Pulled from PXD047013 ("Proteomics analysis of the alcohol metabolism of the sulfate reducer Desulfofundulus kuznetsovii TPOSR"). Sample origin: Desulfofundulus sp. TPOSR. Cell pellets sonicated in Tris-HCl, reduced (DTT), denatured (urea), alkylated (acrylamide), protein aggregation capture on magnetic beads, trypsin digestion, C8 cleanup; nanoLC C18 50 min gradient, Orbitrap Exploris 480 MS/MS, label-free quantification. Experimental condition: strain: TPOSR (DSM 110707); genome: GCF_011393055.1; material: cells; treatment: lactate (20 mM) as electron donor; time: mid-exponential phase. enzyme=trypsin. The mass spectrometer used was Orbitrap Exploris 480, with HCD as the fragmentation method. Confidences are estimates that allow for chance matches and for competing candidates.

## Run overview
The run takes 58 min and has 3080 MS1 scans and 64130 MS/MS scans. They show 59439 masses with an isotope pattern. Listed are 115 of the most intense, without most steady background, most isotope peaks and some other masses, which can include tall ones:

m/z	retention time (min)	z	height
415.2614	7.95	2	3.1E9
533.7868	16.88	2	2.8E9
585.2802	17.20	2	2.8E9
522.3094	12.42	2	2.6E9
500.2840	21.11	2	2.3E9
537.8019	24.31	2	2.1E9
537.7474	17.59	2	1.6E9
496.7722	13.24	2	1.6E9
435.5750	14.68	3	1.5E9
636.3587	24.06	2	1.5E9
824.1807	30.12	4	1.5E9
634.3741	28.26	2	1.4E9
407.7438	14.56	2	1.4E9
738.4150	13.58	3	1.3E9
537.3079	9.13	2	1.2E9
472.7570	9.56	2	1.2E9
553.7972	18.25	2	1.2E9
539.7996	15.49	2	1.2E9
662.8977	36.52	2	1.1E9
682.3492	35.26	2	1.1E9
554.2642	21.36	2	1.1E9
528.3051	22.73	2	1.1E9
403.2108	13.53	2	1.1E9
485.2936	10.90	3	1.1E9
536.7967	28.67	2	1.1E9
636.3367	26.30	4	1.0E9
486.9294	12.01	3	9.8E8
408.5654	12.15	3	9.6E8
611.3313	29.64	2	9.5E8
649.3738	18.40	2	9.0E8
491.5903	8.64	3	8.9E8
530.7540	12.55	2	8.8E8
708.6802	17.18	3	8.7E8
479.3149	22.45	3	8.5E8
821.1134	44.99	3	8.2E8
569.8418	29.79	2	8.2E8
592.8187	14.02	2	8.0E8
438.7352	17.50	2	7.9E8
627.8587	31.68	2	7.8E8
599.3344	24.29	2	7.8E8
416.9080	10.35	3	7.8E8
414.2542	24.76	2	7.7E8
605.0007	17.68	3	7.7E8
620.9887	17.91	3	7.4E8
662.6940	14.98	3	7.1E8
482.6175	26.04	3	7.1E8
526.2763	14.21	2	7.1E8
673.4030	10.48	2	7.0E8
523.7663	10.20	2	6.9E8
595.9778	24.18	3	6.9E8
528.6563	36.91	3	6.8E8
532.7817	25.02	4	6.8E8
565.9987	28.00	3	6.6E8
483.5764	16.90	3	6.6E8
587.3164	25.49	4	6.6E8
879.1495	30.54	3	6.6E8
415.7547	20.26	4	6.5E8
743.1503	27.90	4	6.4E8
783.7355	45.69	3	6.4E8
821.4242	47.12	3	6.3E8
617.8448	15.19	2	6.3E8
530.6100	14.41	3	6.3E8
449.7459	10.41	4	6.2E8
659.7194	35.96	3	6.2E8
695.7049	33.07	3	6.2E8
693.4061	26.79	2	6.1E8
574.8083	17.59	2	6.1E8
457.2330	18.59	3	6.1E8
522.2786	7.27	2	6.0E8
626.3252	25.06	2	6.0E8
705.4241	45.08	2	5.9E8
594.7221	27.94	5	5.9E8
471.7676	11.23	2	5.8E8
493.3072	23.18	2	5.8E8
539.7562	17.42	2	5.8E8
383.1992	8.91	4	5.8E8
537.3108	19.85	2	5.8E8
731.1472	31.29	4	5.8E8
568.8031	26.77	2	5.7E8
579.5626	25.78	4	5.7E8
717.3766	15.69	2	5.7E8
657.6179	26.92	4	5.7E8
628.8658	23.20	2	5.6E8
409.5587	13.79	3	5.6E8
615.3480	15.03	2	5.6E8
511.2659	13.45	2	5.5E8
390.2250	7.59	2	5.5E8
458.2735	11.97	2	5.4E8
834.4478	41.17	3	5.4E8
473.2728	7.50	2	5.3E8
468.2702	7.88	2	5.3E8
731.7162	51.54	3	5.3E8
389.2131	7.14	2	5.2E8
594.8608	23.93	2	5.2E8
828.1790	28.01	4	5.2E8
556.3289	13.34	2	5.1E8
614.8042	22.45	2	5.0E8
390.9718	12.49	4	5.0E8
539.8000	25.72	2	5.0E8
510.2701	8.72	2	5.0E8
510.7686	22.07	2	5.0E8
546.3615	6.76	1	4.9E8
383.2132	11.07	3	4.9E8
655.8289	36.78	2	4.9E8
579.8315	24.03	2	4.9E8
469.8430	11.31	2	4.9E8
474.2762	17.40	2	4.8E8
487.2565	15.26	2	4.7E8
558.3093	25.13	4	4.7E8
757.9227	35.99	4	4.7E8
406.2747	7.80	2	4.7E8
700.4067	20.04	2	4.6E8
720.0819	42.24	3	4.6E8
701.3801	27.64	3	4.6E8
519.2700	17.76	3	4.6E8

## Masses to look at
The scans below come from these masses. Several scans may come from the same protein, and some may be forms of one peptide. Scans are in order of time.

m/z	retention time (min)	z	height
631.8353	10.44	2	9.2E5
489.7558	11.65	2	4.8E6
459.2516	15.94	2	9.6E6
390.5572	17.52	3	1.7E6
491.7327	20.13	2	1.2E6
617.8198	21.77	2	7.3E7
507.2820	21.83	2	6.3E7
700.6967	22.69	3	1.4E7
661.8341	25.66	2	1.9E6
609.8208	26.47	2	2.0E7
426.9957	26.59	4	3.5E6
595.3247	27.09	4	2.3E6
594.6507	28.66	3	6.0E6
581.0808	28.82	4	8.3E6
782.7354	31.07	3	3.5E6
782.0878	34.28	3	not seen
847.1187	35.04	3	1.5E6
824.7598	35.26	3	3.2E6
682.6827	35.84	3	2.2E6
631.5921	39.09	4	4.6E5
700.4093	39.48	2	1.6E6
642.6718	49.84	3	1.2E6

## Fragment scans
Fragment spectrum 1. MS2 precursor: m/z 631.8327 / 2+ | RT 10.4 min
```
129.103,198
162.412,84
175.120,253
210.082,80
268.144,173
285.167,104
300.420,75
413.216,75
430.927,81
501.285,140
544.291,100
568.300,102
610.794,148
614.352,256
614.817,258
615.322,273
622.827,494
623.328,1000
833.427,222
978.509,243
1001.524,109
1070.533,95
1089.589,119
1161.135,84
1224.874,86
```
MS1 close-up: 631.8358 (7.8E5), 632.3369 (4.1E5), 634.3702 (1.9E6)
Ions assigned:
mz,ion
175.120,y1+
544.291,y5+
978.509,y9+
285.167,b2+
833.427,b7+
1001.524,b9+
413.216,y4-NH3+
268.144,b2-NH3+
1070.533,b10-H2O+
622.827,parent-H2O++
623.328,parent-NH3++
Suggested sequence: QRYATVNPASR
Estimated confidence: 80%
From: Acetyl-coenzyme A carboxylase carboxyl transferase subunit beta (accD, A0A1M6K740, Desulfofundulus thermosubterraneus), if the peptide is right

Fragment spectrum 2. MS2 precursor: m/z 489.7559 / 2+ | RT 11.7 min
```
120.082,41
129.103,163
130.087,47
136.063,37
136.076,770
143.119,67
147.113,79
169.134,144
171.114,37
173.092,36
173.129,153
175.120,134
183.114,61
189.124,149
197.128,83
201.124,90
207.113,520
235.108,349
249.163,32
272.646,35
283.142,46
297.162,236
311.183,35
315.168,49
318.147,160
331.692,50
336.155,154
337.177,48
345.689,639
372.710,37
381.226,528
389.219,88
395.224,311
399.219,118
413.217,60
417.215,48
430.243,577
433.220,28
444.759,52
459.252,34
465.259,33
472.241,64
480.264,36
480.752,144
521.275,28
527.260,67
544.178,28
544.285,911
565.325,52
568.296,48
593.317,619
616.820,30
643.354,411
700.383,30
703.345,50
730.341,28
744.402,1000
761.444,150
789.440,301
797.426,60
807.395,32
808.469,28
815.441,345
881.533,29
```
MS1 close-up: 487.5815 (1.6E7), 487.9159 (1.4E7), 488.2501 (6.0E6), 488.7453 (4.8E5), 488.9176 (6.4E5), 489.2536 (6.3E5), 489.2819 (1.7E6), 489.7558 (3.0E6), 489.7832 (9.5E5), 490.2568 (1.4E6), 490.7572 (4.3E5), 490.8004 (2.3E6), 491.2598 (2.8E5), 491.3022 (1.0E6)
Ions assigned:
mz,ion
175.120,y1+
430.243,y4+
544.285,y5+
272.646,y5++
643.354,y6+
744.402,y7+
815.441,y8+
235.108,b2+
336.155,b3+
413.217,y4-NH3+
527.260,y5-NH3+
797.426,y8-H2O+
399.219,y8-H2O++
318.147,b3-H2O+
417.215,b4-H2O+
207.113,a2+
480.752,parent-H2O++
173.092,internal AT
173.129,internal TV-CO
183.114,internal TV-H2O
201.124,internal TV
283.142,internal NPA
315.168,internal TVN
136.076,immonium Y
Suggested sequence: YATVNPASR
Estimated confidence: 99%
From: Acetyl-coenzyme A carboxylase carboxyl transferase subunit beta (accD, A0A1M6K740, Desulfofundulus thermosubterraneus)

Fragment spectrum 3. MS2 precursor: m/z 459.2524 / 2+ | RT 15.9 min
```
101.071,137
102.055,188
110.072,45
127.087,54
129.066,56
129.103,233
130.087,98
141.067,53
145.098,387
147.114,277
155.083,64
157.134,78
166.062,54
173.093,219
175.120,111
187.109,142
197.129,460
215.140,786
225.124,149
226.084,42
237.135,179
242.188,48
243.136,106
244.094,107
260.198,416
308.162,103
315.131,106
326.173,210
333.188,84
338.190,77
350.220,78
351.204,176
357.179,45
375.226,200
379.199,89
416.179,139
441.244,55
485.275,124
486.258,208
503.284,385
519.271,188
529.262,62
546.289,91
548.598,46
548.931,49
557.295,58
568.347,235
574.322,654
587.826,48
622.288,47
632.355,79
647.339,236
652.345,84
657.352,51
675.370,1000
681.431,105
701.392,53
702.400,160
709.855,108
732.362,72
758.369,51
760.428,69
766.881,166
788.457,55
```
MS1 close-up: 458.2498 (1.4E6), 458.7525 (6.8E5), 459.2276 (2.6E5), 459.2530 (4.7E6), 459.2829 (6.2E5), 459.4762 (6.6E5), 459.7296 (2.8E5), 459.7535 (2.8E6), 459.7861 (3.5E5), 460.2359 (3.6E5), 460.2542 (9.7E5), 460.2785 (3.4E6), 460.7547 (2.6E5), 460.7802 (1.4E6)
Ions assigned:
mz,ion
147.114,y1+
260.198,y2+
375.226,y3+
503.284,y4+
574.322,y5+
675.370,y6+
338.190,y6++
788.457,y7+
243.136,b2+
129.103,y1-H2O+
130.087,y1-NH3+
242.188,y2-H2O+
485.275,y4-H2O+
486.258,y4-NH3+
557.295,y5-NH3+
657.352,y6-H2O+
225.124,b2-H2O+
326.173,b3-H2O+
102.055,a1+
215.140,a2+
244.094,internal QD
315.131,internal AQD
357.179,internal QDL
101.071,immonium Q
Suggested sequence: ELTAQDLK
Estimated confidence: 99%
From: UPF0182 protein SAMN02745219_00897 (SAMN02745219_00897, A0A1M6DFG6, Desulfofundulus thermosubterraneus)
Probable co-eluting peptide: TAENDEEREKLWSAR (4+), giving b2+ 173.093, y1+ 175.120, y3+ 333.188, b4+ 416.179, y4+ 519.271, y5+ 632.355

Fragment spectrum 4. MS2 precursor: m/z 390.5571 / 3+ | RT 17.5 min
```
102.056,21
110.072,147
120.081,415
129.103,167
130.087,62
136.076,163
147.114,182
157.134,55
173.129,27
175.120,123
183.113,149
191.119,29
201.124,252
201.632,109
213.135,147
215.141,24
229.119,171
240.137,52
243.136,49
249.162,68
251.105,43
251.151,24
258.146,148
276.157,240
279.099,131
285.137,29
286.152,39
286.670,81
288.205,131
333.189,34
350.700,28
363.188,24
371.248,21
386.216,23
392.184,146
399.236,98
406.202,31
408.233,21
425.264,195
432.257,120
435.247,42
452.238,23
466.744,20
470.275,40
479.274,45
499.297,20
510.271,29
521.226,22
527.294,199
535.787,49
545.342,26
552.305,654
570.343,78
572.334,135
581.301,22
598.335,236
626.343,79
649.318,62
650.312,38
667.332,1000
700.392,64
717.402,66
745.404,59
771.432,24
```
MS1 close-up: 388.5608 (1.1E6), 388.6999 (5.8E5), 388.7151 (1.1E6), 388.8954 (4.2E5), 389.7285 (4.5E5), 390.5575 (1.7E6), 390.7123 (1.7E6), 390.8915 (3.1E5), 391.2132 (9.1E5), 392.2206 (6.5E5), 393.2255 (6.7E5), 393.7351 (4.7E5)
Ions assigned:
mz,ion
175.120,y1+
288.205,y2+
425.264,y3+
213.135,y3++
572.334,y4+
286.670,y4++
700.392,y6+
350.700,y6++
771.432,y7+
386.216,y7++
286.152,b2+
399.236,b3+
470.275,b4+
527.294,b5+
598.335,b6+
745.404,b7+
408.233,y3-NH3+
626.343,y5-NH3+
191.119,b3-H2O++
510.271,b5-NH3+
581.301,b6-NH3+
371.248,a3+
102.056,immonium E
110.072,immonium H
120.081,immonium F
Suggested sequence: RELAGAFHLR
Estimated confidence: 99%
From: Pilus assembly protein CpaE (SAMN02745219_02300, A0A1M6IE79, Desulfofundulus thermosubterraneus)

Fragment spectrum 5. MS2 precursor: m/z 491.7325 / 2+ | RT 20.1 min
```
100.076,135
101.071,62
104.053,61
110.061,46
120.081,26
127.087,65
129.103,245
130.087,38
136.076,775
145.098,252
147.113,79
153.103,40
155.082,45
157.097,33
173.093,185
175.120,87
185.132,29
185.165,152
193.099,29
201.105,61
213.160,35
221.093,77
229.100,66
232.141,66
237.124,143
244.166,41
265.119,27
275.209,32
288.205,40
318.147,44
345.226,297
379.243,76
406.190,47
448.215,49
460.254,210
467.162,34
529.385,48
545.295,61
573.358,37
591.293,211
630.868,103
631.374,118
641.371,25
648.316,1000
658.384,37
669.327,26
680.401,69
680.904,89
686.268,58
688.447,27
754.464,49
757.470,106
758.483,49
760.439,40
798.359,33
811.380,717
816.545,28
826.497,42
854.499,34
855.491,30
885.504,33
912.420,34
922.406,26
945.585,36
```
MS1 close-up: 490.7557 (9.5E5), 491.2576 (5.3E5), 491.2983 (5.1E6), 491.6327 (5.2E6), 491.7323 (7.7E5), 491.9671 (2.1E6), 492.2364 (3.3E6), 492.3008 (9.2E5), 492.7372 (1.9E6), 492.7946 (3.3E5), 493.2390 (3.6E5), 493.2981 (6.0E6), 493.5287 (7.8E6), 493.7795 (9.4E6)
Ions assigned:
mz,ion
147.113,y1+
244.166,y2+
669.327,y5+
798.359,y6+
448.215,y7++
129.103,y1-H2O+
130.087,y1-NH3+
157.097,a2+
120.081,immonium F
136.076,immonium Y
Suggested sequence: SPEFDYPK
Estimated confidence: 98%
From: UPF0182 protein SAMN02745219_00897 (SAMN02745219_00897, A0A1M6DFG6, Desulfofundulus thermosubterraneus)

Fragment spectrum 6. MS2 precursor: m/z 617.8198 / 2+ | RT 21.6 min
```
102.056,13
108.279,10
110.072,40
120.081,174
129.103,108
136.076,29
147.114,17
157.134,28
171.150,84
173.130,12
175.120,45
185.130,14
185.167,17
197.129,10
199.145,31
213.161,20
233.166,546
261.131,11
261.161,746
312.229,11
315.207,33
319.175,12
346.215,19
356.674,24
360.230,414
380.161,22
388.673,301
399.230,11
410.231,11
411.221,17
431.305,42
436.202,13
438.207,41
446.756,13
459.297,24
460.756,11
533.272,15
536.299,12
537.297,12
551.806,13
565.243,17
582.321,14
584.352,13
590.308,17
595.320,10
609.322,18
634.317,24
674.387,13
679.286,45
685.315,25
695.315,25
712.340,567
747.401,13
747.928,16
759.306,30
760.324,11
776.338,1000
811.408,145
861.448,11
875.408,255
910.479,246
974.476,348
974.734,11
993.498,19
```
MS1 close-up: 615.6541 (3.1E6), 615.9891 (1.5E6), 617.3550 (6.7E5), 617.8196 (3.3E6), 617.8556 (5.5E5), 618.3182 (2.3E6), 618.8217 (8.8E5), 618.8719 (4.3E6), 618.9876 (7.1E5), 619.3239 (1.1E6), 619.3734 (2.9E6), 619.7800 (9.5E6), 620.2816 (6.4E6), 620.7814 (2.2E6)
Ions assigned:
mz,ion
175.120,y1+
436.202,y3+
565.243,y4+
679.286,y5+
776.338,y6+
388.673,y6++
875.408,y7+
438.207,y7++
974.476,y8+
261.161,b2+
360.230,b3+
459.297,b4+
712.340,y6-CH4SO+
759.306,y6-NH3+
356.674,y6-CH4SO++
380.161,y6-NH3++
811.408,y7-CH4SO+
910.479,y8-CH4SO+
233.166,a2+
431.305,a4+
171.150,internal VV-CO
185.167,internal IV-CO
197.129,internal VP
199.145,internal VV
213.161,internal IV
312.229,internal IVV
102.056,immonium E
120.081,immonium F
Suggested sequence: FIVVPNEM[Oxidation]NR
Estimated confidence: 99%
From: UPF0182 protein SAMN02745219_00897 (SAMN02745219_00897, A0A1M6DFG6, Desulfofundulus thermosubterraneus)

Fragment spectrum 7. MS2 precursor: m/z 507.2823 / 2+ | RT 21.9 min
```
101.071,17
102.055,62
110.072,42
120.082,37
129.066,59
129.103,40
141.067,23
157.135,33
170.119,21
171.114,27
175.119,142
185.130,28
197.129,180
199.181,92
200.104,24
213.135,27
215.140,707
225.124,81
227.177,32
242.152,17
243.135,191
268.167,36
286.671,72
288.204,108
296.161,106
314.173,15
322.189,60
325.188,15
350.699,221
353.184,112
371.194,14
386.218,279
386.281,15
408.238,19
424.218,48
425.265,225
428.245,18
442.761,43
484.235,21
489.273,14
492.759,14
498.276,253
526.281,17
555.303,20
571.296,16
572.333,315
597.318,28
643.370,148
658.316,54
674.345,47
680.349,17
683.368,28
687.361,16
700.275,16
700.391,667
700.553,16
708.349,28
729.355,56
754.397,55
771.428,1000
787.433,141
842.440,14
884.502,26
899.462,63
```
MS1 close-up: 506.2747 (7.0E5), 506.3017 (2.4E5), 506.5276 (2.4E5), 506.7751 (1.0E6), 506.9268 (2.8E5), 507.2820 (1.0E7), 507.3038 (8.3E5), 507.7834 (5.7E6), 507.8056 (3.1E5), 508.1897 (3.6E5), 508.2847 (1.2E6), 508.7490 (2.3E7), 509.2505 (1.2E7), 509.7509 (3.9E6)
Against scan 4, this peptide measures about 156.10 Da lighter. Shared peaks include that scan's y2+, y3+, y4+, y4++, y6+, y6++, y7+ and y7++. Shifted by that mass: that scan's b3+ to 243.135 (b2+ here), b4+ to 314.173 (b3+ here), b5+ to 371.194 (b4+ here).
Ions assigned:
mz,ion
175.119,y1+
288.204,y2+
425.265,y3+
572.333,y4+
286.671,y4++
643.370,y5+
322.189,y5++
700.391,y6+
350.699,y6++
771.428,y7+
386.218,y7++
442.761,y8++
243.135,b2+
314.173,b3+
371.194,b4+
408.238,y3-NH3+
555.303,y4-NH3+
683.368,y6-NH3+
754.397,y7-NH3+
225.124,b2-H2O+
296.161,b3-H2O+
353.184,b4-H2O+
424.218,b5-H2O+
571.296,b6-H2O+
708.349,b7-H2O+
102.055,a1+
215.140,a2+
498.276,parent-H2O++
101.071,internal AG-CO
129.066,internal AG
157.135,internal LA-CO
185.130,internal LA
200.104,internal AGA
242.152,internal LAG
110.072,immonium H
120.082,immonium F
Suggested sequence: ELAGAFHLR
Estimated confidence: 99%
From: Pilus assembly protein CpaE (SAMN02745219_02300, A0A1M6IE79, Desulfofundulus thermosubterraneus)

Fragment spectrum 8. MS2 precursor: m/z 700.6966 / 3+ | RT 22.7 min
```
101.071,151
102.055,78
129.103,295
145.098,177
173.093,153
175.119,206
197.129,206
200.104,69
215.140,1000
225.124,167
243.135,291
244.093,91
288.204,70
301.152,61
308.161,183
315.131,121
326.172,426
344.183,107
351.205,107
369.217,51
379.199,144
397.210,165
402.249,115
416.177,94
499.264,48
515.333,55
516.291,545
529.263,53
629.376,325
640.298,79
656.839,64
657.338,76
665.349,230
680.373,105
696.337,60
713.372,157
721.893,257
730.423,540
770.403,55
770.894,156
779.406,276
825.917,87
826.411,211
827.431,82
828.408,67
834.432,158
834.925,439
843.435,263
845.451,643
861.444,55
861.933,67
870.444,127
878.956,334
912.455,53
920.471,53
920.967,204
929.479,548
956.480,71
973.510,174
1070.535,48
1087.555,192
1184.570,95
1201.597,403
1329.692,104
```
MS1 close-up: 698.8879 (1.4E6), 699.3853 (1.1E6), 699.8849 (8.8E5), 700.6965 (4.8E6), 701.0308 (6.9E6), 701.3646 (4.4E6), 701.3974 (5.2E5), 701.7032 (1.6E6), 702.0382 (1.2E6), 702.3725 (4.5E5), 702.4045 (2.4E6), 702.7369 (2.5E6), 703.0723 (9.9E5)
Against scan 3, this peptide measures about 1182.58 Da heavier. Shared peaks include scan 3's b2+. Shifted by that mass, divided by the ion's charge: that scan's y1+ to 1329.692 (y11+ here), y6++ to 929.479 (y16++ here).
Ions assigned:
mz,ion
175.119,y1+
288.204,y2+
402.249,y3+
516.291,y4+
629.376,y5+
730.423,y6+
845.451,y7+
973.510,y8+
1087.555,y9+
1201.597,y10+
1329.692,y11+
665.349,y11++
721.893,y12++
779.406,y13++
843.435,y14++
878.956,y15++
929.479,y16++
243.135,b2+
344.183,b3+
499.264,y4-NH3+
956.480,y8-NH3+
1070.535,y9-NH3+
1184.570,y10-NH3+
656.839,y11-NH3++
713.372,y12-NH3++
770.403,y13-H2O++
770.894,y13-NH3++
834.432,y14-H2O++
834.925,y14-NH3++
870.444,y15-NH3++
920.471,y16-H2O++
920.967,y16-NH3++
225.124,b2-H2O+
326.172,b3-H2O+
397.210,b4-H2O+
640.298,b6-H2O+
102.055,a1+
215.140,a2+
145.098,internal TA-CO
173.093,internal TA
200.104,internal AQ
244.093,internal QD
301.152,internal TAQ
315.131,internal AQD
416.177,internal TAQD
101.071,immonium Q
657.338,y11-NH3++ M+1
Suggested sequence: ELTAQDLKNNQDTINNIR
Estimated confidence: 99%
From: UPF0182 protein SAMN02745219_00897 (SAMN02745219_00897, A0A1M6DFG6, Desulfofundulus thermosubterraneus)

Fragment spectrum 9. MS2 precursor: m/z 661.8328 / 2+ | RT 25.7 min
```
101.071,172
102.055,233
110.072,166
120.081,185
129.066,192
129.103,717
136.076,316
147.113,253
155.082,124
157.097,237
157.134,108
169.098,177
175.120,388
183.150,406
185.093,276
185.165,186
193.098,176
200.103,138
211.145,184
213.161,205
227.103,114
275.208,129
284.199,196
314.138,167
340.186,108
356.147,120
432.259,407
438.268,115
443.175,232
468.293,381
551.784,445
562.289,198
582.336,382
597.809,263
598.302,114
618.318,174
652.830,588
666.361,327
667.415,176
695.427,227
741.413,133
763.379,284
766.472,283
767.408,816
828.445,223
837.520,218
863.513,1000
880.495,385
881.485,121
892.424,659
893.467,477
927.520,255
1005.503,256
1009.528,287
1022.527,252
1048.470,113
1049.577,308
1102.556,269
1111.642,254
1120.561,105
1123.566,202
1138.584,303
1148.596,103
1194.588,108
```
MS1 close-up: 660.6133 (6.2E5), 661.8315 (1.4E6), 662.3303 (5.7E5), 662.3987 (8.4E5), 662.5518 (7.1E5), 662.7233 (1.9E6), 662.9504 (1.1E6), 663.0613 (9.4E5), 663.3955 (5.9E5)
Ions assigned:
mz,ion
175.120,y1+
666.361,y5+
767.408,y6+
880.495,y7+
1009.528,y8+
1138.584,y9+
618.318,y10++
185.093,b2+
314.138,b3+
443.175,b4+
1120.561,y9-H2O+
157.097,a2+
652.830,parent-H2O++
356.147,internal PEE
101.071,immonium Q
102.055,immonium E
136.076,immonium Y
Suggested sequence: SPEEITSYIQR
Estimated confidence: 99%
From: Pilus assembly protein CpaE (SAMN02745219_02300, A0A1M6IE79, Desulfofundulus thermosubterraneus)

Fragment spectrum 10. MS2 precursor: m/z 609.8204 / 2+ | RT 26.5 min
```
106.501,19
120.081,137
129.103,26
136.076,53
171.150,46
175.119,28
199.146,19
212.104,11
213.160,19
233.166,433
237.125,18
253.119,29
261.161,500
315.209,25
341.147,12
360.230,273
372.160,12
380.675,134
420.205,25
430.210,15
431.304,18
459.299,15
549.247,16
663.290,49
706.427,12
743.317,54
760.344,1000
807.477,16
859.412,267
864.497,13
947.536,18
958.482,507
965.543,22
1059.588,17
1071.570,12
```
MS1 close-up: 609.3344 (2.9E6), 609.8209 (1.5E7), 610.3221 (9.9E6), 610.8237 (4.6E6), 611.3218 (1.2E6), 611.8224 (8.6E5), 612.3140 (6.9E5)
Compared with scan 6, this peptide measures about 16.00 Da lighter. Shared peaks include that scan's b2+, b3+, b4+ and y1+. Shifted by that mass, divided by the ion's charge: scan 6's y3+ to 420.205, y4+ to 549.247, y5+ to 663.290, y6+ to 760.344, y6++ to 380.675.
Ions assigned:
mz,ion
175.119,y1+
420.205,y3+
549.247,y4+
663.290,y5+
760.344,y6+
380.675,y6++
859.412,y7+
430.210,y7++
958.482,y8+
1071.570,y9+
261.161,b2+
360.230,b3+
459.299,b4+
743.317,y6-NH3+
372.160,y6-NH3++
233.166,a2+
431.304,a4+
171.150,internal VV-CO
199.146,internal VV
212.104,internal PN
213.160,internal IV
341.147,internal PNE
120.081,immonium F
Suggested sequence: FIVVPNEMNR
Estimated confidence: 99%
From: UPF0182 protein SAMN02745219_00897 (SAMN02745219_00897, A0A1M6DFG6, Desulfofundulus thermosubterraneus)

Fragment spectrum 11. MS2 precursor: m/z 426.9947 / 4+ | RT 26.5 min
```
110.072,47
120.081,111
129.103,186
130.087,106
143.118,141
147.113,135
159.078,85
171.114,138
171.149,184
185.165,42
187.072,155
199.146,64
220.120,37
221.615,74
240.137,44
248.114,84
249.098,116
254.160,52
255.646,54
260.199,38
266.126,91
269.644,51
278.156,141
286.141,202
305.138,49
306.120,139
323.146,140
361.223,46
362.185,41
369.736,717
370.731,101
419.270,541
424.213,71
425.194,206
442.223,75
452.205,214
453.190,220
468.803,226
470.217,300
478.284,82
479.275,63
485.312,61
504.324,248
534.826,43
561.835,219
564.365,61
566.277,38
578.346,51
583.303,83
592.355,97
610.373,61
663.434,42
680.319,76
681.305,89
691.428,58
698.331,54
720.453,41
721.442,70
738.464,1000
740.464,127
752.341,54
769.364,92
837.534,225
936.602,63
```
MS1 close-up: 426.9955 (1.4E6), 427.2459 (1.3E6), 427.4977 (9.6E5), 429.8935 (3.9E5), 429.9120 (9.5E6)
Ions assigned:
mz,ion
147.113,y1+
260.199,y2+
485.312,y4+
738.464,y6+
369.736,y6++
837.534,y7+
419.270,y7++
936.602,y8+
468.803,y8++
504.324,y9++
561.835,y10++
266.126,b2+
323.146,b3+
470.217,b4+
583.303,b5+
698.331,b6+
769.364,b7+
129.103,y1-H2O+
130.087,y1-NH3+
721.442,y6-NH3+
361.223,y6-NH3++
248.114,b2-H2O+
249.098,b2-NH3+
305.138,b3-H2O+
306.120,b3-NH3+
452.205,b4-H2O+
453.190,b4-NH3+
566.277,b5-NH3+
680.319,b6-H2O+
681.305,b6-NH3+
752.341,b7-NH3+
442.223,a4+
143.118,internal AV-CO
159.078,internal DA-CO
171.114,internal AV
171.149,internal VV-CO
187.072,internal DA
199.146,internal VV
254.160,internal PR
286.141,internal DAV
479.275,internal PRPQ
592.355,internal PRPQL
110.072,immonium H
120.081,immonium F
Suggested sequence: QHGFIDAVVPRPQLK
Estimated confidence: 99%
From: Acetyl-coenzyme A carboxylase carboxyl transferase subunit beta (accD, A0A1M6K740, Desulfofundulus thermosubterraneus)

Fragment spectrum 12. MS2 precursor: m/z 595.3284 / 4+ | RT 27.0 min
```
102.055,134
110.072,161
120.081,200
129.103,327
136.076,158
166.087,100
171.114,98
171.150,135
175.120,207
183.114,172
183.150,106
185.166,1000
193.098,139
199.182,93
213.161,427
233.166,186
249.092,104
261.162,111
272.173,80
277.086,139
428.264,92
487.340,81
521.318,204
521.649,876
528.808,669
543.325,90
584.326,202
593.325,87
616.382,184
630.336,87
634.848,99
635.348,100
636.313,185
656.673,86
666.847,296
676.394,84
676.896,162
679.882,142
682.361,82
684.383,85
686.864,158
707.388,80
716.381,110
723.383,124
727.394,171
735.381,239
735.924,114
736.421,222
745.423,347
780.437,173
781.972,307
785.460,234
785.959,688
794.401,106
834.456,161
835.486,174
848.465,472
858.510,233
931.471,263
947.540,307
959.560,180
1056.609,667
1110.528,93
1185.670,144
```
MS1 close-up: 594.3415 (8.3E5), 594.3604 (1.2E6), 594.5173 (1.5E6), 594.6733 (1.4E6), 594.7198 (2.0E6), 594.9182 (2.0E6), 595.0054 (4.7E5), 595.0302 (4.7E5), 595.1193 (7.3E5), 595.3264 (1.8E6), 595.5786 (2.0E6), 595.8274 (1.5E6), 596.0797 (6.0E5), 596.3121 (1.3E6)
Ions assigned:
mz,ion
175.120,y1+
487.340,y4+
616.382,y5+
745.423,y6+
858.510,y7+
959.560,y8+
1056.609,y9+
528.808,y9++
1185.670,y10+
593.325,y10++
666.847,y11++
716.381,y12++
656.673,y17+++
213.161,b2+
848.465,b8+
947.540,b9+
735.381,b20+++
584.326,y10-H2O++
634.848,y11-CH4SO++
684.383,y12-CH4SO++
707.388,y12-H2O++
185.166,a2+
249.092,internal M[Oxidation]E-CO
277.086,internal M[Oxidation]E
102.055,immonium E
110.072,immonium H
635.348,y11-CH4SO++ M+1
Suggested sequence: VIVVHGDQVVM[Oxidation]EPTLEEALKR
Estimated confidence: 99%
From: UPF0182 protein SAMN02745219_00897 (SAMN02745219_00897, A0A1M6DFG6, Desulfofundulus thermosubterraneus)

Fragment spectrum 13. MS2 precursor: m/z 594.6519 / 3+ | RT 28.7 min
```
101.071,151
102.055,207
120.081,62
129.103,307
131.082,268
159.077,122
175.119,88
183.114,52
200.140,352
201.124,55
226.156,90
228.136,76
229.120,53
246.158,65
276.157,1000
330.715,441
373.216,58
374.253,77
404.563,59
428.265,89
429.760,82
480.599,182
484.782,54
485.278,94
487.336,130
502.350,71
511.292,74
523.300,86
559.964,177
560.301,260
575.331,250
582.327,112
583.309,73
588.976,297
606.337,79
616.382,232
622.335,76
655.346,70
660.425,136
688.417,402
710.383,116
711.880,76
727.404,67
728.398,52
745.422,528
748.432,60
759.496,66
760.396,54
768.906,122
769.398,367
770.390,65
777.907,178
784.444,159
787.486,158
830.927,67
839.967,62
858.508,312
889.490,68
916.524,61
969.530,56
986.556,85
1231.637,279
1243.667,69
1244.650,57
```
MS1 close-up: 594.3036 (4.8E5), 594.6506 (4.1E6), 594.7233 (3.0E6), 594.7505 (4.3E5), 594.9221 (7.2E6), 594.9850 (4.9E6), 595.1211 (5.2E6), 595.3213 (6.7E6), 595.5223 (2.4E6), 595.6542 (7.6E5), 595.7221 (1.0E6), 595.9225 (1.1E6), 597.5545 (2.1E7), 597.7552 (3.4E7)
Ions assigned:
mz,ion
175.119,y1+
276.157,y4++
606.337,y9++
480.599,y11+++
777.907,y12++
228.136,b2+
1231.637,b10+
711.880,y11-NH3++
768.906,y12-H2O++
769.398,y12-NH3++
200.140,a2+
588.976,parent-NH3+++
Suggested sequence: NIDIDRYIIDGRYR
Estimated confidence: 90%
From: UPF0182 protein SAMN02745219_00897 (SAMN02745219_00897, A0A1M6DFG6, Desulfofundulus thermosubterraneus)

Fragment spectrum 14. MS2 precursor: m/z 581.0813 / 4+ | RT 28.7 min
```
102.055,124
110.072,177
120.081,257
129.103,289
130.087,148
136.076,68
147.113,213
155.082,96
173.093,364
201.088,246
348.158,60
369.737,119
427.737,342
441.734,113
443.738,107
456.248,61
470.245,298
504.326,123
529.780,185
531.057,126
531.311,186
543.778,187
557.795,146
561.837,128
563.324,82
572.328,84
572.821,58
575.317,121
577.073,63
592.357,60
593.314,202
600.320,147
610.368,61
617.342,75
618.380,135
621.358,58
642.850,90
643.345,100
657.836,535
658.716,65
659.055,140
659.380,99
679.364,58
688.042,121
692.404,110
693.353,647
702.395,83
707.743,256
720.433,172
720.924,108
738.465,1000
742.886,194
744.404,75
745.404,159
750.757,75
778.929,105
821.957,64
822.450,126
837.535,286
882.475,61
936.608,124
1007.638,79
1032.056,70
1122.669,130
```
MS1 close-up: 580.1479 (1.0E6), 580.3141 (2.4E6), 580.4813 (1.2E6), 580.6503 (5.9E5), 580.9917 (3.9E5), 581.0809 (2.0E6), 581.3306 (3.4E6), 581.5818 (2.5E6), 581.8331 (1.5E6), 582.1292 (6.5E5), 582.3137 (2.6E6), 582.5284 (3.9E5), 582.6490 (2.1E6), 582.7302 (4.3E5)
Compared with scan 11, this peptide measures about 616.35 Da heavier. Recurring here: that scan's y1+, y6+, y6++, y7+, y8+, y9++ and y10++.
Ions assigned:
mz,ion
147.113,y1+
738.465,y6+
369.737,y6++
837.535,y7+
936.608,y8+
1007.638,y9+
504.326,y9++
1122.669,y10+
561.837,y10++
618.380,y11++
720.433,y13++
658.716,y17+++
707.743,y18+++
531.057,y18++++
750.757,y19+++
563.324,y19++++
201.088,b2+
348.158,b3+
617.342,b5+
745.404,b6+
441.734,b7++
470.245,b8++
543.778,b9++
600.320,b10++
657.836,b11++
693.353,b12++
742.886,b13++
688.042,b18+++
129.103,y1-H2O+
130.087,y1-NH3+
173.093,a2+
592.357,internal PRPQL
102.055,immonium E
110.072,immonium H
120.081,immonium F
531.311,y18++++ M+1
659.055,y17+++ M+1
Suggested sequence: AEFLRQHGFIDAVVPRPQLK
Estimated confidence: 99%
From: Acetyl-coenzyme A carboxylase carboxyl transferase subunit beta (accD, A0A1M6K740, Desulfofundulus thermosubterraneus)

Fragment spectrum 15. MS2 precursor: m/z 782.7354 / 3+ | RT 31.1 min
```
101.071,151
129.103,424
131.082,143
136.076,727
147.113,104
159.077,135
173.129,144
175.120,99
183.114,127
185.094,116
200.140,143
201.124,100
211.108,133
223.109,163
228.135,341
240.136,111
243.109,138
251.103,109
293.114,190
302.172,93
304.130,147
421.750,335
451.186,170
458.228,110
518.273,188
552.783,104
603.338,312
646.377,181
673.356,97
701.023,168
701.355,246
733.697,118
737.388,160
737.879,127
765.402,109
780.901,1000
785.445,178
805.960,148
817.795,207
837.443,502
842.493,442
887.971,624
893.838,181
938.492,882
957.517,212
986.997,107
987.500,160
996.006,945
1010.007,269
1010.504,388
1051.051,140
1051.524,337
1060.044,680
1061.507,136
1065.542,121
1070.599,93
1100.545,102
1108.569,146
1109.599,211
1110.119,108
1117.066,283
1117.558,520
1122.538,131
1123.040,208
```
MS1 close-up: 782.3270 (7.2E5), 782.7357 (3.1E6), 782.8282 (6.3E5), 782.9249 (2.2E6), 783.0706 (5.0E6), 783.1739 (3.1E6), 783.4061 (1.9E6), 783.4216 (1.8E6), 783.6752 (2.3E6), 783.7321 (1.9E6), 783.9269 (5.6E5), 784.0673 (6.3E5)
Ions assigned:
mz,ion
175.120,y1+
603.338,y5+
302.172,y5++
552.783,y9++
673.356,y11++
737.388,y12++
780.901,y13++
837.443,y14++
887.971,y15++
938.492,y16++
996.006,y17++
1060.044,y18++
1117.066,y19++
228.135,b2+
986.997,y17-H2O++
987.500,y17-NH3++
1051.524,y18-NH3++
211.108,b2-NH3+
200.140,a2+
173.129,internal IS-CO
183.114,internal IS-H2O
201.124,internal IS
243.109,internal NQ
101.071,immonium Q
1117.558,y19++ M+1
Suggested sequence: INQDTTISQQLSLWDQRGSR
Estimated confidence: 70%
Alternative assignments: INQDTTISQQISLWDQRGSR, probability 25%
From: UPF0182 protein SAMN02745219_00897 (SAMN02745219_00897, A0A1M6DFG6, Desulfofundulus thermosubterraneus)
Probable co-eluting peptide: ASYEINPHGPNQPIKLEGLIDPVKGQWK (4+), giving y1+ 147.113, b2+ 159.077, b4+ 451.186, y4+ 518.273, y7+ 842.493, y8+ 957.517, y9+ 1070.599

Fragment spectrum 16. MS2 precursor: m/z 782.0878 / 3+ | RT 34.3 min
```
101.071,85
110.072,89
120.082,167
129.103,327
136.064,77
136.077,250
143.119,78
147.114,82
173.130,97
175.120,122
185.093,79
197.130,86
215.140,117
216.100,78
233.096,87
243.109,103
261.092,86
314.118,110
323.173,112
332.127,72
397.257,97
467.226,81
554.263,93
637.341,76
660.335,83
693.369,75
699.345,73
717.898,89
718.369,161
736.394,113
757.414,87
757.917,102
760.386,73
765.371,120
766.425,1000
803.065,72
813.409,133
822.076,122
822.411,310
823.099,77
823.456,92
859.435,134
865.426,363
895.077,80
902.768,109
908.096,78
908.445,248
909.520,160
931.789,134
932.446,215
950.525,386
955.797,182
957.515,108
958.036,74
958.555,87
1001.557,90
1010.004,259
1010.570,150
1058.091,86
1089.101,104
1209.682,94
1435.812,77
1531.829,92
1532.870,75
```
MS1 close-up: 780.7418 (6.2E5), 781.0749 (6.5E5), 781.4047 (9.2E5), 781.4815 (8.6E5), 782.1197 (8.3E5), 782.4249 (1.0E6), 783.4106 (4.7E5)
Ions assigned:
mz,ion
147.114,y1+
397.257,y3+
909.520,y7+
1010.570,y8+
1209.682,y10+
717.898,y12++
1531.829,y13+
766.425,y13++
813.409,b7+
129.103,y1-H2O+
757.414,y13-H2O++
757.917,y13-NH3++
467.226,b4-H2O+
554.263,b5-H2O+
215.140,a2+
323.173,internal PPQ
101.071,immonium Q
110.072,immonium H
Suggested sequence: ELNQSQLPPQAQTWVNLHLK
Estimated confidence: 90%
From: UPF0182 protein SAMN02745219_00897 (SAMN02745219_00897, A0A1M6DFG6, Desulfofundulus thermosubterraneus)

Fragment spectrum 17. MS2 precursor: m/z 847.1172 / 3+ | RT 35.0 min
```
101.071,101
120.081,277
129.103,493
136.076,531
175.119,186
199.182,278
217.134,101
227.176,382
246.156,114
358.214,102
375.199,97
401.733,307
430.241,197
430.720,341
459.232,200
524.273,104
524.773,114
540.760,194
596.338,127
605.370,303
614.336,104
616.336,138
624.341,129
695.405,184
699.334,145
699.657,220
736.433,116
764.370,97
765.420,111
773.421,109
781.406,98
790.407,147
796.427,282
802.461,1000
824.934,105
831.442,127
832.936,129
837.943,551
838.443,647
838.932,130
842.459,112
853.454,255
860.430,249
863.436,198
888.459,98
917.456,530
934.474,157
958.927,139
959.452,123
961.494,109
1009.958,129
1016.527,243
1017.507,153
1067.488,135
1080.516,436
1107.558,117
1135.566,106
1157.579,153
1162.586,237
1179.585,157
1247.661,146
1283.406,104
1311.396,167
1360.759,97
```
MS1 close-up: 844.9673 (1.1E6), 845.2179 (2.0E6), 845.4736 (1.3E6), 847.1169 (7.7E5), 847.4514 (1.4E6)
Ions assigned:
mz,ion
175.119,y1+
246.156,y2+
375.199,y3+
616.336,y5+
860.430,y7+
430.720,y7++
917.456,y8+
459.232,y8++
1080.516,y9+
540.760,y9++
1179.585,y10+
961.494,y16++
1107.558,y18++
227.176,b2+
765.420,b6+
1247.661,b10+
624.341,b10++
1360.759,b11+
796.427,y7-CH4SO+
853.454,y8-CH4SO+
831.442,b14-H2O++
199.182,a2+
596.338,internal PKQEL
101.071,immonium Q
120.081,immonium F
136.076,immonium Y
Suggested sequence: LLVYEFPKQELVYGPM[Oxidation]QIEAR
Estimated confidence: 99%
From: UPF0182 protein SAMN02745219_00897 (SAMN02745219_00897, A0A1M6DFG6, Desulfofundulus thermosubterraneus)

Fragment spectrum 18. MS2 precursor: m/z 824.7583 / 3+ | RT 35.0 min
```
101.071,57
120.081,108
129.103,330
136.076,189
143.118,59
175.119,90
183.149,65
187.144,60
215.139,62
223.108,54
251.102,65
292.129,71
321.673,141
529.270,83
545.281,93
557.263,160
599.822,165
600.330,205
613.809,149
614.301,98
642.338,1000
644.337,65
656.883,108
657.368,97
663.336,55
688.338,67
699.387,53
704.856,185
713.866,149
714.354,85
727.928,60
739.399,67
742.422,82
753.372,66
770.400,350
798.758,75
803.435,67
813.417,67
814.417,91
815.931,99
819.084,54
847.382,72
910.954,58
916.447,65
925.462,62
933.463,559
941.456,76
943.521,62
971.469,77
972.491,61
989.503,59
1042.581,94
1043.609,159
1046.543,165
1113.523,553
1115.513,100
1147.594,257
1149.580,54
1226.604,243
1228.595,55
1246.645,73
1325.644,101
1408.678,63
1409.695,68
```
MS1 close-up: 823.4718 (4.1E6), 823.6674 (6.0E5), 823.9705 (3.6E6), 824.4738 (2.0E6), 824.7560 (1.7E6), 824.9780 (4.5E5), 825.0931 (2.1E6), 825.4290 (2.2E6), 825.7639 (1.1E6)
Ions assigned:
mz,ion
175.119,y1+
545.281,y4+
642.338,y5+
321.673,y5++
770.400,y6+
933.463,y7+
1046.543,y8+
1147.594,y9+
1246.645,y10+
972.491,y17++
529.270,b5+
739.399,b7+
941.456,b9+
1113.523,b11+
557.263,b11++
1226.604,b12+
613.809,b12++
1325.644,b13+
663.336,b13++
713.866,b14++
1149.580,b21++
753.372,y6-NH3+
916.447,y7-NH3+
1409.695,b14-NH3+
704.856,b14-H2O++
819.084,parent-NH3+++
187.144,internal TL-CO
215.139,internal TL
292.129,internal YQ
101.071,immonium Q
136.076,immonium Y
Suggested sequence: AAETRPISDGDIVTLYQPPWSR
Estimated confidence: 99%
From: UPF0182 protein SAMN02745219_00897 (SAMN02745219_00897, A0A1M6DFG6, Desulfofundulus thermosubterraneus)

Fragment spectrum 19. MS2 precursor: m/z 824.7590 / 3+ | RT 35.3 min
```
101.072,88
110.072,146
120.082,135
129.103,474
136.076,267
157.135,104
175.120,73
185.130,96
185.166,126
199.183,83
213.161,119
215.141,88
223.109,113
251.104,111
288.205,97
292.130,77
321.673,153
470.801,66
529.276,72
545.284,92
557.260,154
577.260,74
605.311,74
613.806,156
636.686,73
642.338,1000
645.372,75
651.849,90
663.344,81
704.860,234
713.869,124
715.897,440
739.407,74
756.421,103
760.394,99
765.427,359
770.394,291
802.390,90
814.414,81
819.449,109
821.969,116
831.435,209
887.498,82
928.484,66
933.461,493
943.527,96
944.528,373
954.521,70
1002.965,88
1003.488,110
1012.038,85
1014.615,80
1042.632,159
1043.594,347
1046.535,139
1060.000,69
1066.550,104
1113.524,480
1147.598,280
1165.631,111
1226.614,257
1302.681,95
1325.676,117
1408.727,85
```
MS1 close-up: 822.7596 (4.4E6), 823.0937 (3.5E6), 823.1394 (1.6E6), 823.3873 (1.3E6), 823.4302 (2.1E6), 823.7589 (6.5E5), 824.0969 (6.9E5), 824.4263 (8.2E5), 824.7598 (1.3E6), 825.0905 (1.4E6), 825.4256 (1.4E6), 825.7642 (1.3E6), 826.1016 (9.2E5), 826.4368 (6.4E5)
Same precursor as scan 18 and at about the same time. Recurring here: scan 18's y1+, y4+, y5+, y5++, y6+, y7+, y8+ and y9+.
Ions assigned:
mz,ion
175.120,y1+
545.284,y4+
642.338,y5+
321.673,y5++
770.394,y6+
933.461,y7+
1046.535,y8+
1147.598,y9+
529.276,b5+
739.407,b7+
1113.524,b11+
557.260,b11++
1226.614,b12+
613.806,b12++
1325.676,b13+
663.344,b13++
713.869,b14++
1408.727,b14-H2O+
704.860,b14-H2O++
185.166,internal IV-CO
213.161,internal IV
215.141,internal TL
292.130,internal YQ
101.072,immonium Q
136.076,immonium Y
Suggested sequence: AAETRPISDGDIVTLYQPPWSR
Estimated confidence: 99%
From: UPF0182 protein SAMN02745219_00897 (SAMN02745219_00897, A0A1M6DFG6, Desulfofundulus thermosubterraneus)

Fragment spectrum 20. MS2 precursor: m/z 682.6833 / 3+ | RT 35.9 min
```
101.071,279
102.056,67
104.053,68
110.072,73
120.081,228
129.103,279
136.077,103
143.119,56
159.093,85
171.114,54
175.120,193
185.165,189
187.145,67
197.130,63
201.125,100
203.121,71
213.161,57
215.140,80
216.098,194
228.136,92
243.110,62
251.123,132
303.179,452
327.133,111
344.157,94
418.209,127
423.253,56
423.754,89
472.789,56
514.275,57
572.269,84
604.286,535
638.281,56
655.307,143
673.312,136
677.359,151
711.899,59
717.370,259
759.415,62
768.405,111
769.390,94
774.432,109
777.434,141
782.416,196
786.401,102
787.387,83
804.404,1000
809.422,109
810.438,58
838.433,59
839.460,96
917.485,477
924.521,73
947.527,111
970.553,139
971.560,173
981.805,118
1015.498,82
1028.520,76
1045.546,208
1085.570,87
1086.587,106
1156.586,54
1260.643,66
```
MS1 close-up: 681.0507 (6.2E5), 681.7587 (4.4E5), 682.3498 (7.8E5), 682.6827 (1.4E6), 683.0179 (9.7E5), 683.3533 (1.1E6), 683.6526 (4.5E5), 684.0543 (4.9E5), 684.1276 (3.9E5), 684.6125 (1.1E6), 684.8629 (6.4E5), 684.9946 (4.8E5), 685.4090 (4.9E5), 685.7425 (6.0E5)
Ions assigned:
mz,ion
175.120,y1+
303.179,y2+
418.209,y3+
604.286,y4+
717.370,y5+
804.404,y6+
917.485,y7+
1045.546,y8+
1260.643,y10+
228.136,b2+
572.269,b5+
673.312,b6+
786.401,b7+
787.387,y6-NH3+
1028.520,y8-NH3+
514.275,y8-H2O++
1156.586,y9-NH3+
655.307,b6-H2O+
187.145,internal TI-CO
197.130,internal TI-H2O
201.125,internal IS
215.140,internal TI
216.098,internal SQ
243.110,internal NQ
344.157,internal SQQ
101.071,immonium Q
159.093,immonium W
Suggested sequence: INQDTTISQQLSLWDQR
Estimated confidence: 70%
Alternative assignments: INQDTTISQQISLWDQR, probability 25%
From: UPF0182 protein SAMN02745219_00897 (SAMN02745219_00897, A0A1M6DFG6, Desulfofundulus thermosubterraneus)

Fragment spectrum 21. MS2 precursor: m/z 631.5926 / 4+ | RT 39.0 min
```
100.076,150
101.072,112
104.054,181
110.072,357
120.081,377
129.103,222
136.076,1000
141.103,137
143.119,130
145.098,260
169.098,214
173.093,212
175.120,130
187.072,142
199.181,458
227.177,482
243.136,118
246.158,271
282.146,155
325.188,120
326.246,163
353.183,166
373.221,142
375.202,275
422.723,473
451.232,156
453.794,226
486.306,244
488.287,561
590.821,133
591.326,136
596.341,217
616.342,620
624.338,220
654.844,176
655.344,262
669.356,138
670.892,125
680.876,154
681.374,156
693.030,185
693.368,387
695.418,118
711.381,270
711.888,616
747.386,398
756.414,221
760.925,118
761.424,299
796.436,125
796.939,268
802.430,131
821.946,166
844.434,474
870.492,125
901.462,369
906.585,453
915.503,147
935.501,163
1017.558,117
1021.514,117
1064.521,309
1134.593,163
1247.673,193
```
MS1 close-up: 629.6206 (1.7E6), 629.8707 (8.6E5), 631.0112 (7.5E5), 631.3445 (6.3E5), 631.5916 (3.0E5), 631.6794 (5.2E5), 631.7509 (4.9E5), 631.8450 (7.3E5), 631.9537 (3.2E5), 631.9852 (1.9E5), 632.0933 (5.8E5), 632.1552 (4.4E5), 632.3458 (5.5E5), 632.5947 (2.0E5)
Compared with scan 17, the neutral mass is about 15.99 Da lighter. Recurring here: that scan's b2+, b10+, b10++, y1+, y2+, y3+ and y5+. Shifted by that mass, divided by the ion's charge: scan 17's y7+ to 844.434, y7++ to 422.723, y8+ to 901.462, y8++ to 451.232, y9+ to 1064.521.
Ions assigned:
mz,ion
175.120,y1+
246.158,y2+
375.202,y3+
488.287,y4+
616.342,y5+
747.386,y6+
844.434,y7+
422.723,y7++
901.462,y8+
451.232,y8++
1064.521,y9+
227.177,b2+
326.246,b3+
1247.673,b10+
624.338,b10++
680.876,b11++
199.181,a2+
243.136,internal EL
596.341,internal PKQEL
101.072,immonium Q
104.054,immonium M
120.081,immonium F
136.076,immonium Y
681.374,b11++ M+1
Suggested sequence: LLVYEFPKQELVYGPMQIEAR
Estimated confidence: 99%
From: UPF0182 protein SAMN02745219_00897 (SAMN02745219_00897, A0A1M6DFG6, Desulfofundulus thermosubterraneus)

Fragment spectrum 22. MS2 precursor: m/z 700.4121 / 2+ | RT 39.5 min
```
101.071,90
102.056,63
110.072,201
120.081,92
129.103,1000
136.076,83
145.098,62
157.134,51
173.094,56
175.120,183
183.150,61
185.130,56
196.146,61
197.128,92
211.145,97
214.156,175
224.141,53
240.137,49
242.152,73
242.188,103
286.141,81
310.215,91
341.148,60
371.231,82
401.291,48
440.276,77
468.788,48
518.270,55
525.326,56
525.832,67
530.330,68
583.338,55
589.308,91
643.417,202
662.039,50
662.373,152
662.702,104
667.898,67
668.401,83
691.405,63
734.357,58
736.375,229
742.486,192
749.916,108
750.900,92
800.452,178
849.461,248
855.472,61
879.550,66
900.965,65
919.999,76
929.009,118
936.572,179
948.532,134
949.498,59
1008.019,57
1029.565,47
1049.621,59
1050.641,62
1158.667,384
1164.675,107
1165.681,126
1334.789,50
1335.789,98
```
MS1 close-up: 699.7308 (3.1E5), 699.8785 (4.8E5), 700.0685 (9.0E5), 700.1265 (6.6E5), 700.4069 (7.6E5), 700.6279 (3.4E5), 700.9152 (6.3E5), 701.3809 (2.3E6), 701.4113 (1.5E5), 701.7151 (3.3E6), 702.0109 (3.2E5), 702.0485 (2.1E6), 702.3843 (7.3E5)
Ions assigned:
mz,ion
175.120,y1+
518.270,y6+
589.308,y7+
736.375,y8+
849.461,y9+
948.532,y10+
1158.667,y12+
242.152,b2+
224.141,b2-H2O+
101.071,a1+
214.156,a2+
691.405,parent-H2O++
310.215,internal PLV
120.081,immonium F
Suggested sequence: QLPLVIFAASGGAR
Estimated confidence: 99%
From: Acetyl-coenzyme A carboxylase carboxyl transferase subunit beta (accD, A0A1M6K740, Desulfofundulus thermosubterraneus)

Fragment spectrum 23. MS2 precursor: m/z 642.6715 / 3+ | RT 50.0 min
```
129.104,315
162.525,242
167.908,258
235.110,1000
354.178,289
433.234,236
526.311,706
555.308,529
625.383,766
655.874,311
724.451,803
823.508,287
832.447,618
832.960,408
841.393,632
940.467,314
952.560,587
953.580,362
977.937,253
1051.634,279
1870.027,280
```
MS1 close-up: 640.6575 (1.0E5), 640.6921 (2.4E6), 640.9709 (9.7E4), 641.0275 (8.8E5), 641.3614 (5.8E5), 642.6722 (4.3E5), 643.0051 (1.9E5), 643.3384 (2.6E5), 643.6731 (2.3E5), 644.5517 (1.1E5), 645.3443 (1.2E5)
Ions assigned:
mz,ion
526.311,y4+
625.383,y5+
724.451,y6+
823.508,y7+
952.560,y8+
1051.634,y9+
655.874,y12++
832.447,y16++
555.308,y16+++
235.110,a2+
354.178,internal PGQA
Suggested sequence: DFPGQAAGMVEVVVTHLR
Estimated confidence: 90%
From: Pilus assembly protein CpaE (SAMN02745219_02300, A0A1M6IE79, Desulfofundulus thermosubterraneus)

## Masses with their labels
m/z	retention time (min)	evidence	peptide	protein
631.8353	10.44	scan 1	QRYATVNPASR (uncertain)	accD, if the peptide is right
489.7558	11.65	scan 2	YATVNPASR	accD
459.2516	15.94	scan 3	ELTAQDLK	UPF0182 protein SAMN02745219_00897 (A0A1M6DFG6)
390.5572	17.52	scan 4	RELAGAFHLR	Pilus assembly protein CpaE (A0A1M6IE79)
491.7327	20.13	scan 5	SPEFDYPK	UPF0182 protein SAMN02745219_00897 (A0A1M6DFG6)
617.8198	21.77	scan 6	FIVVPNEM[Oxidation]NR	UPF0182 protein SAMN02745219_00897 (A0A1M6DFG6)
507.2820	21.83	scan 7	ELAGAFHLR	Pilus assembly protein CpaE (A0A1M6IE79)
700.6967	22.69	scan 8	ELTAQDLKNNQDTINNIR	UPF0182 protein SAMN02745219_00897 (A0A1M6DFG6)
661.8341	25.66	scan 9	SPEEITSYIQR	Pilus assembly protein CpaE (A0A1M6IE79)
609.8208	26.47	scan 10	FIVVPNEMNR	UPF0182 protein SAMN02745219_00897 (A0A1M6DFG6)
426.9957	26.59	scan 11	QHGFIDAVVPRPQLK	accD
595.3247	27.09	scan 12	VIVVHGDQVVM[Oxidation]EPTLEEALKR	UPF0182 protein SAMN02745219_00897 (A0A1M6DFG6)
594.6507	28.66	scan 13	NIDIDRYIIDGRYR	UPF0182 protein SAMN02745219_00897 (A0A1M6DFG6)
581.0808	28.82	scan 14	AEFLRQHGFIDAVVPRPQLK	accD
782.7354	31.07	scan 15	INQDTTISQQLSLWDQRGSR (I or L uncertain)	UPF0182 protein SAMN02745219_00897 (A0A1M6DFG6)
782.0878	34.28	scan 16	ELNQSQLPPQAQTWVNLHLK	UPF0182 protein SAMN02745219_00897 (A0A1M6DFG6)
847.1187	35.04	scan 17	LLVYEFPKQELVYGPM[Oxidation]QIEAR	UPF0182 protein SAMN02745219_00897 (A0A1M6DFG6)
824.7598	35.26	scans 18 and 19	AAETRPISDGDIVTLYQPPWSR	UPF0182 protein SAMN02745219_00897 (A0A1M6DFG6)
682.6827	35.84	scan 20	INQDTTISQQLSLWDQR (I or L uncertain)	UPF0182 protein SAMN02745219_00897 (A0A1M6DFG6)
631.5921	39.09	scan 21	LLVYEFPKQELVYGPMQIEAR	UPF0182 protein SAMN02745219_00897 (A0A1M6DFG6)
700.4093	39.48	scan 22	QLPLVIFAASGGAR	accD
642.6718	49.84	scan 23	DFPGQAAGMVEVVVTHLR	Pilus assembly protein CpaE (A0A1M6IE79)

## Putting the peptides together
- Scans 2, 11, 14 and 22: 4 peptides of Acetyl-coenzyme A carboxylase carboxyl transferase subunit beta (accD, A0A1M6K740, Desulfofundulus thermosubterraneus). These scans cover residues 12-20, 153-166 and 248-267 of its 280 residues. Scan 1 may belong here too.
- Scans 3, 5, 6, 8, 10, 12, 13, 15, 16, 17, 18, 19, 20 and 21: 11 peptides of UPF0182 protein SAMN02745219_00897 (SAMN02745219_00897, A0A1M6DFG6, Desulfofundulus thermosubterraneus). These scans cover residues 81-102, 307-316, 347-364, 389-402, 410-429, 488-495, 745-785 and 821-841 of its 912 residues.
- Scans 4, 7, 9 and 23: 4 peptides of Pilus assembly protein CpaE (SAMN02745219_02300, A0A1M6IE79, Desulfofundulus thermosubterraneus). These scans cover residues 22-31, 82-92 and 106-123 of its 249 residues.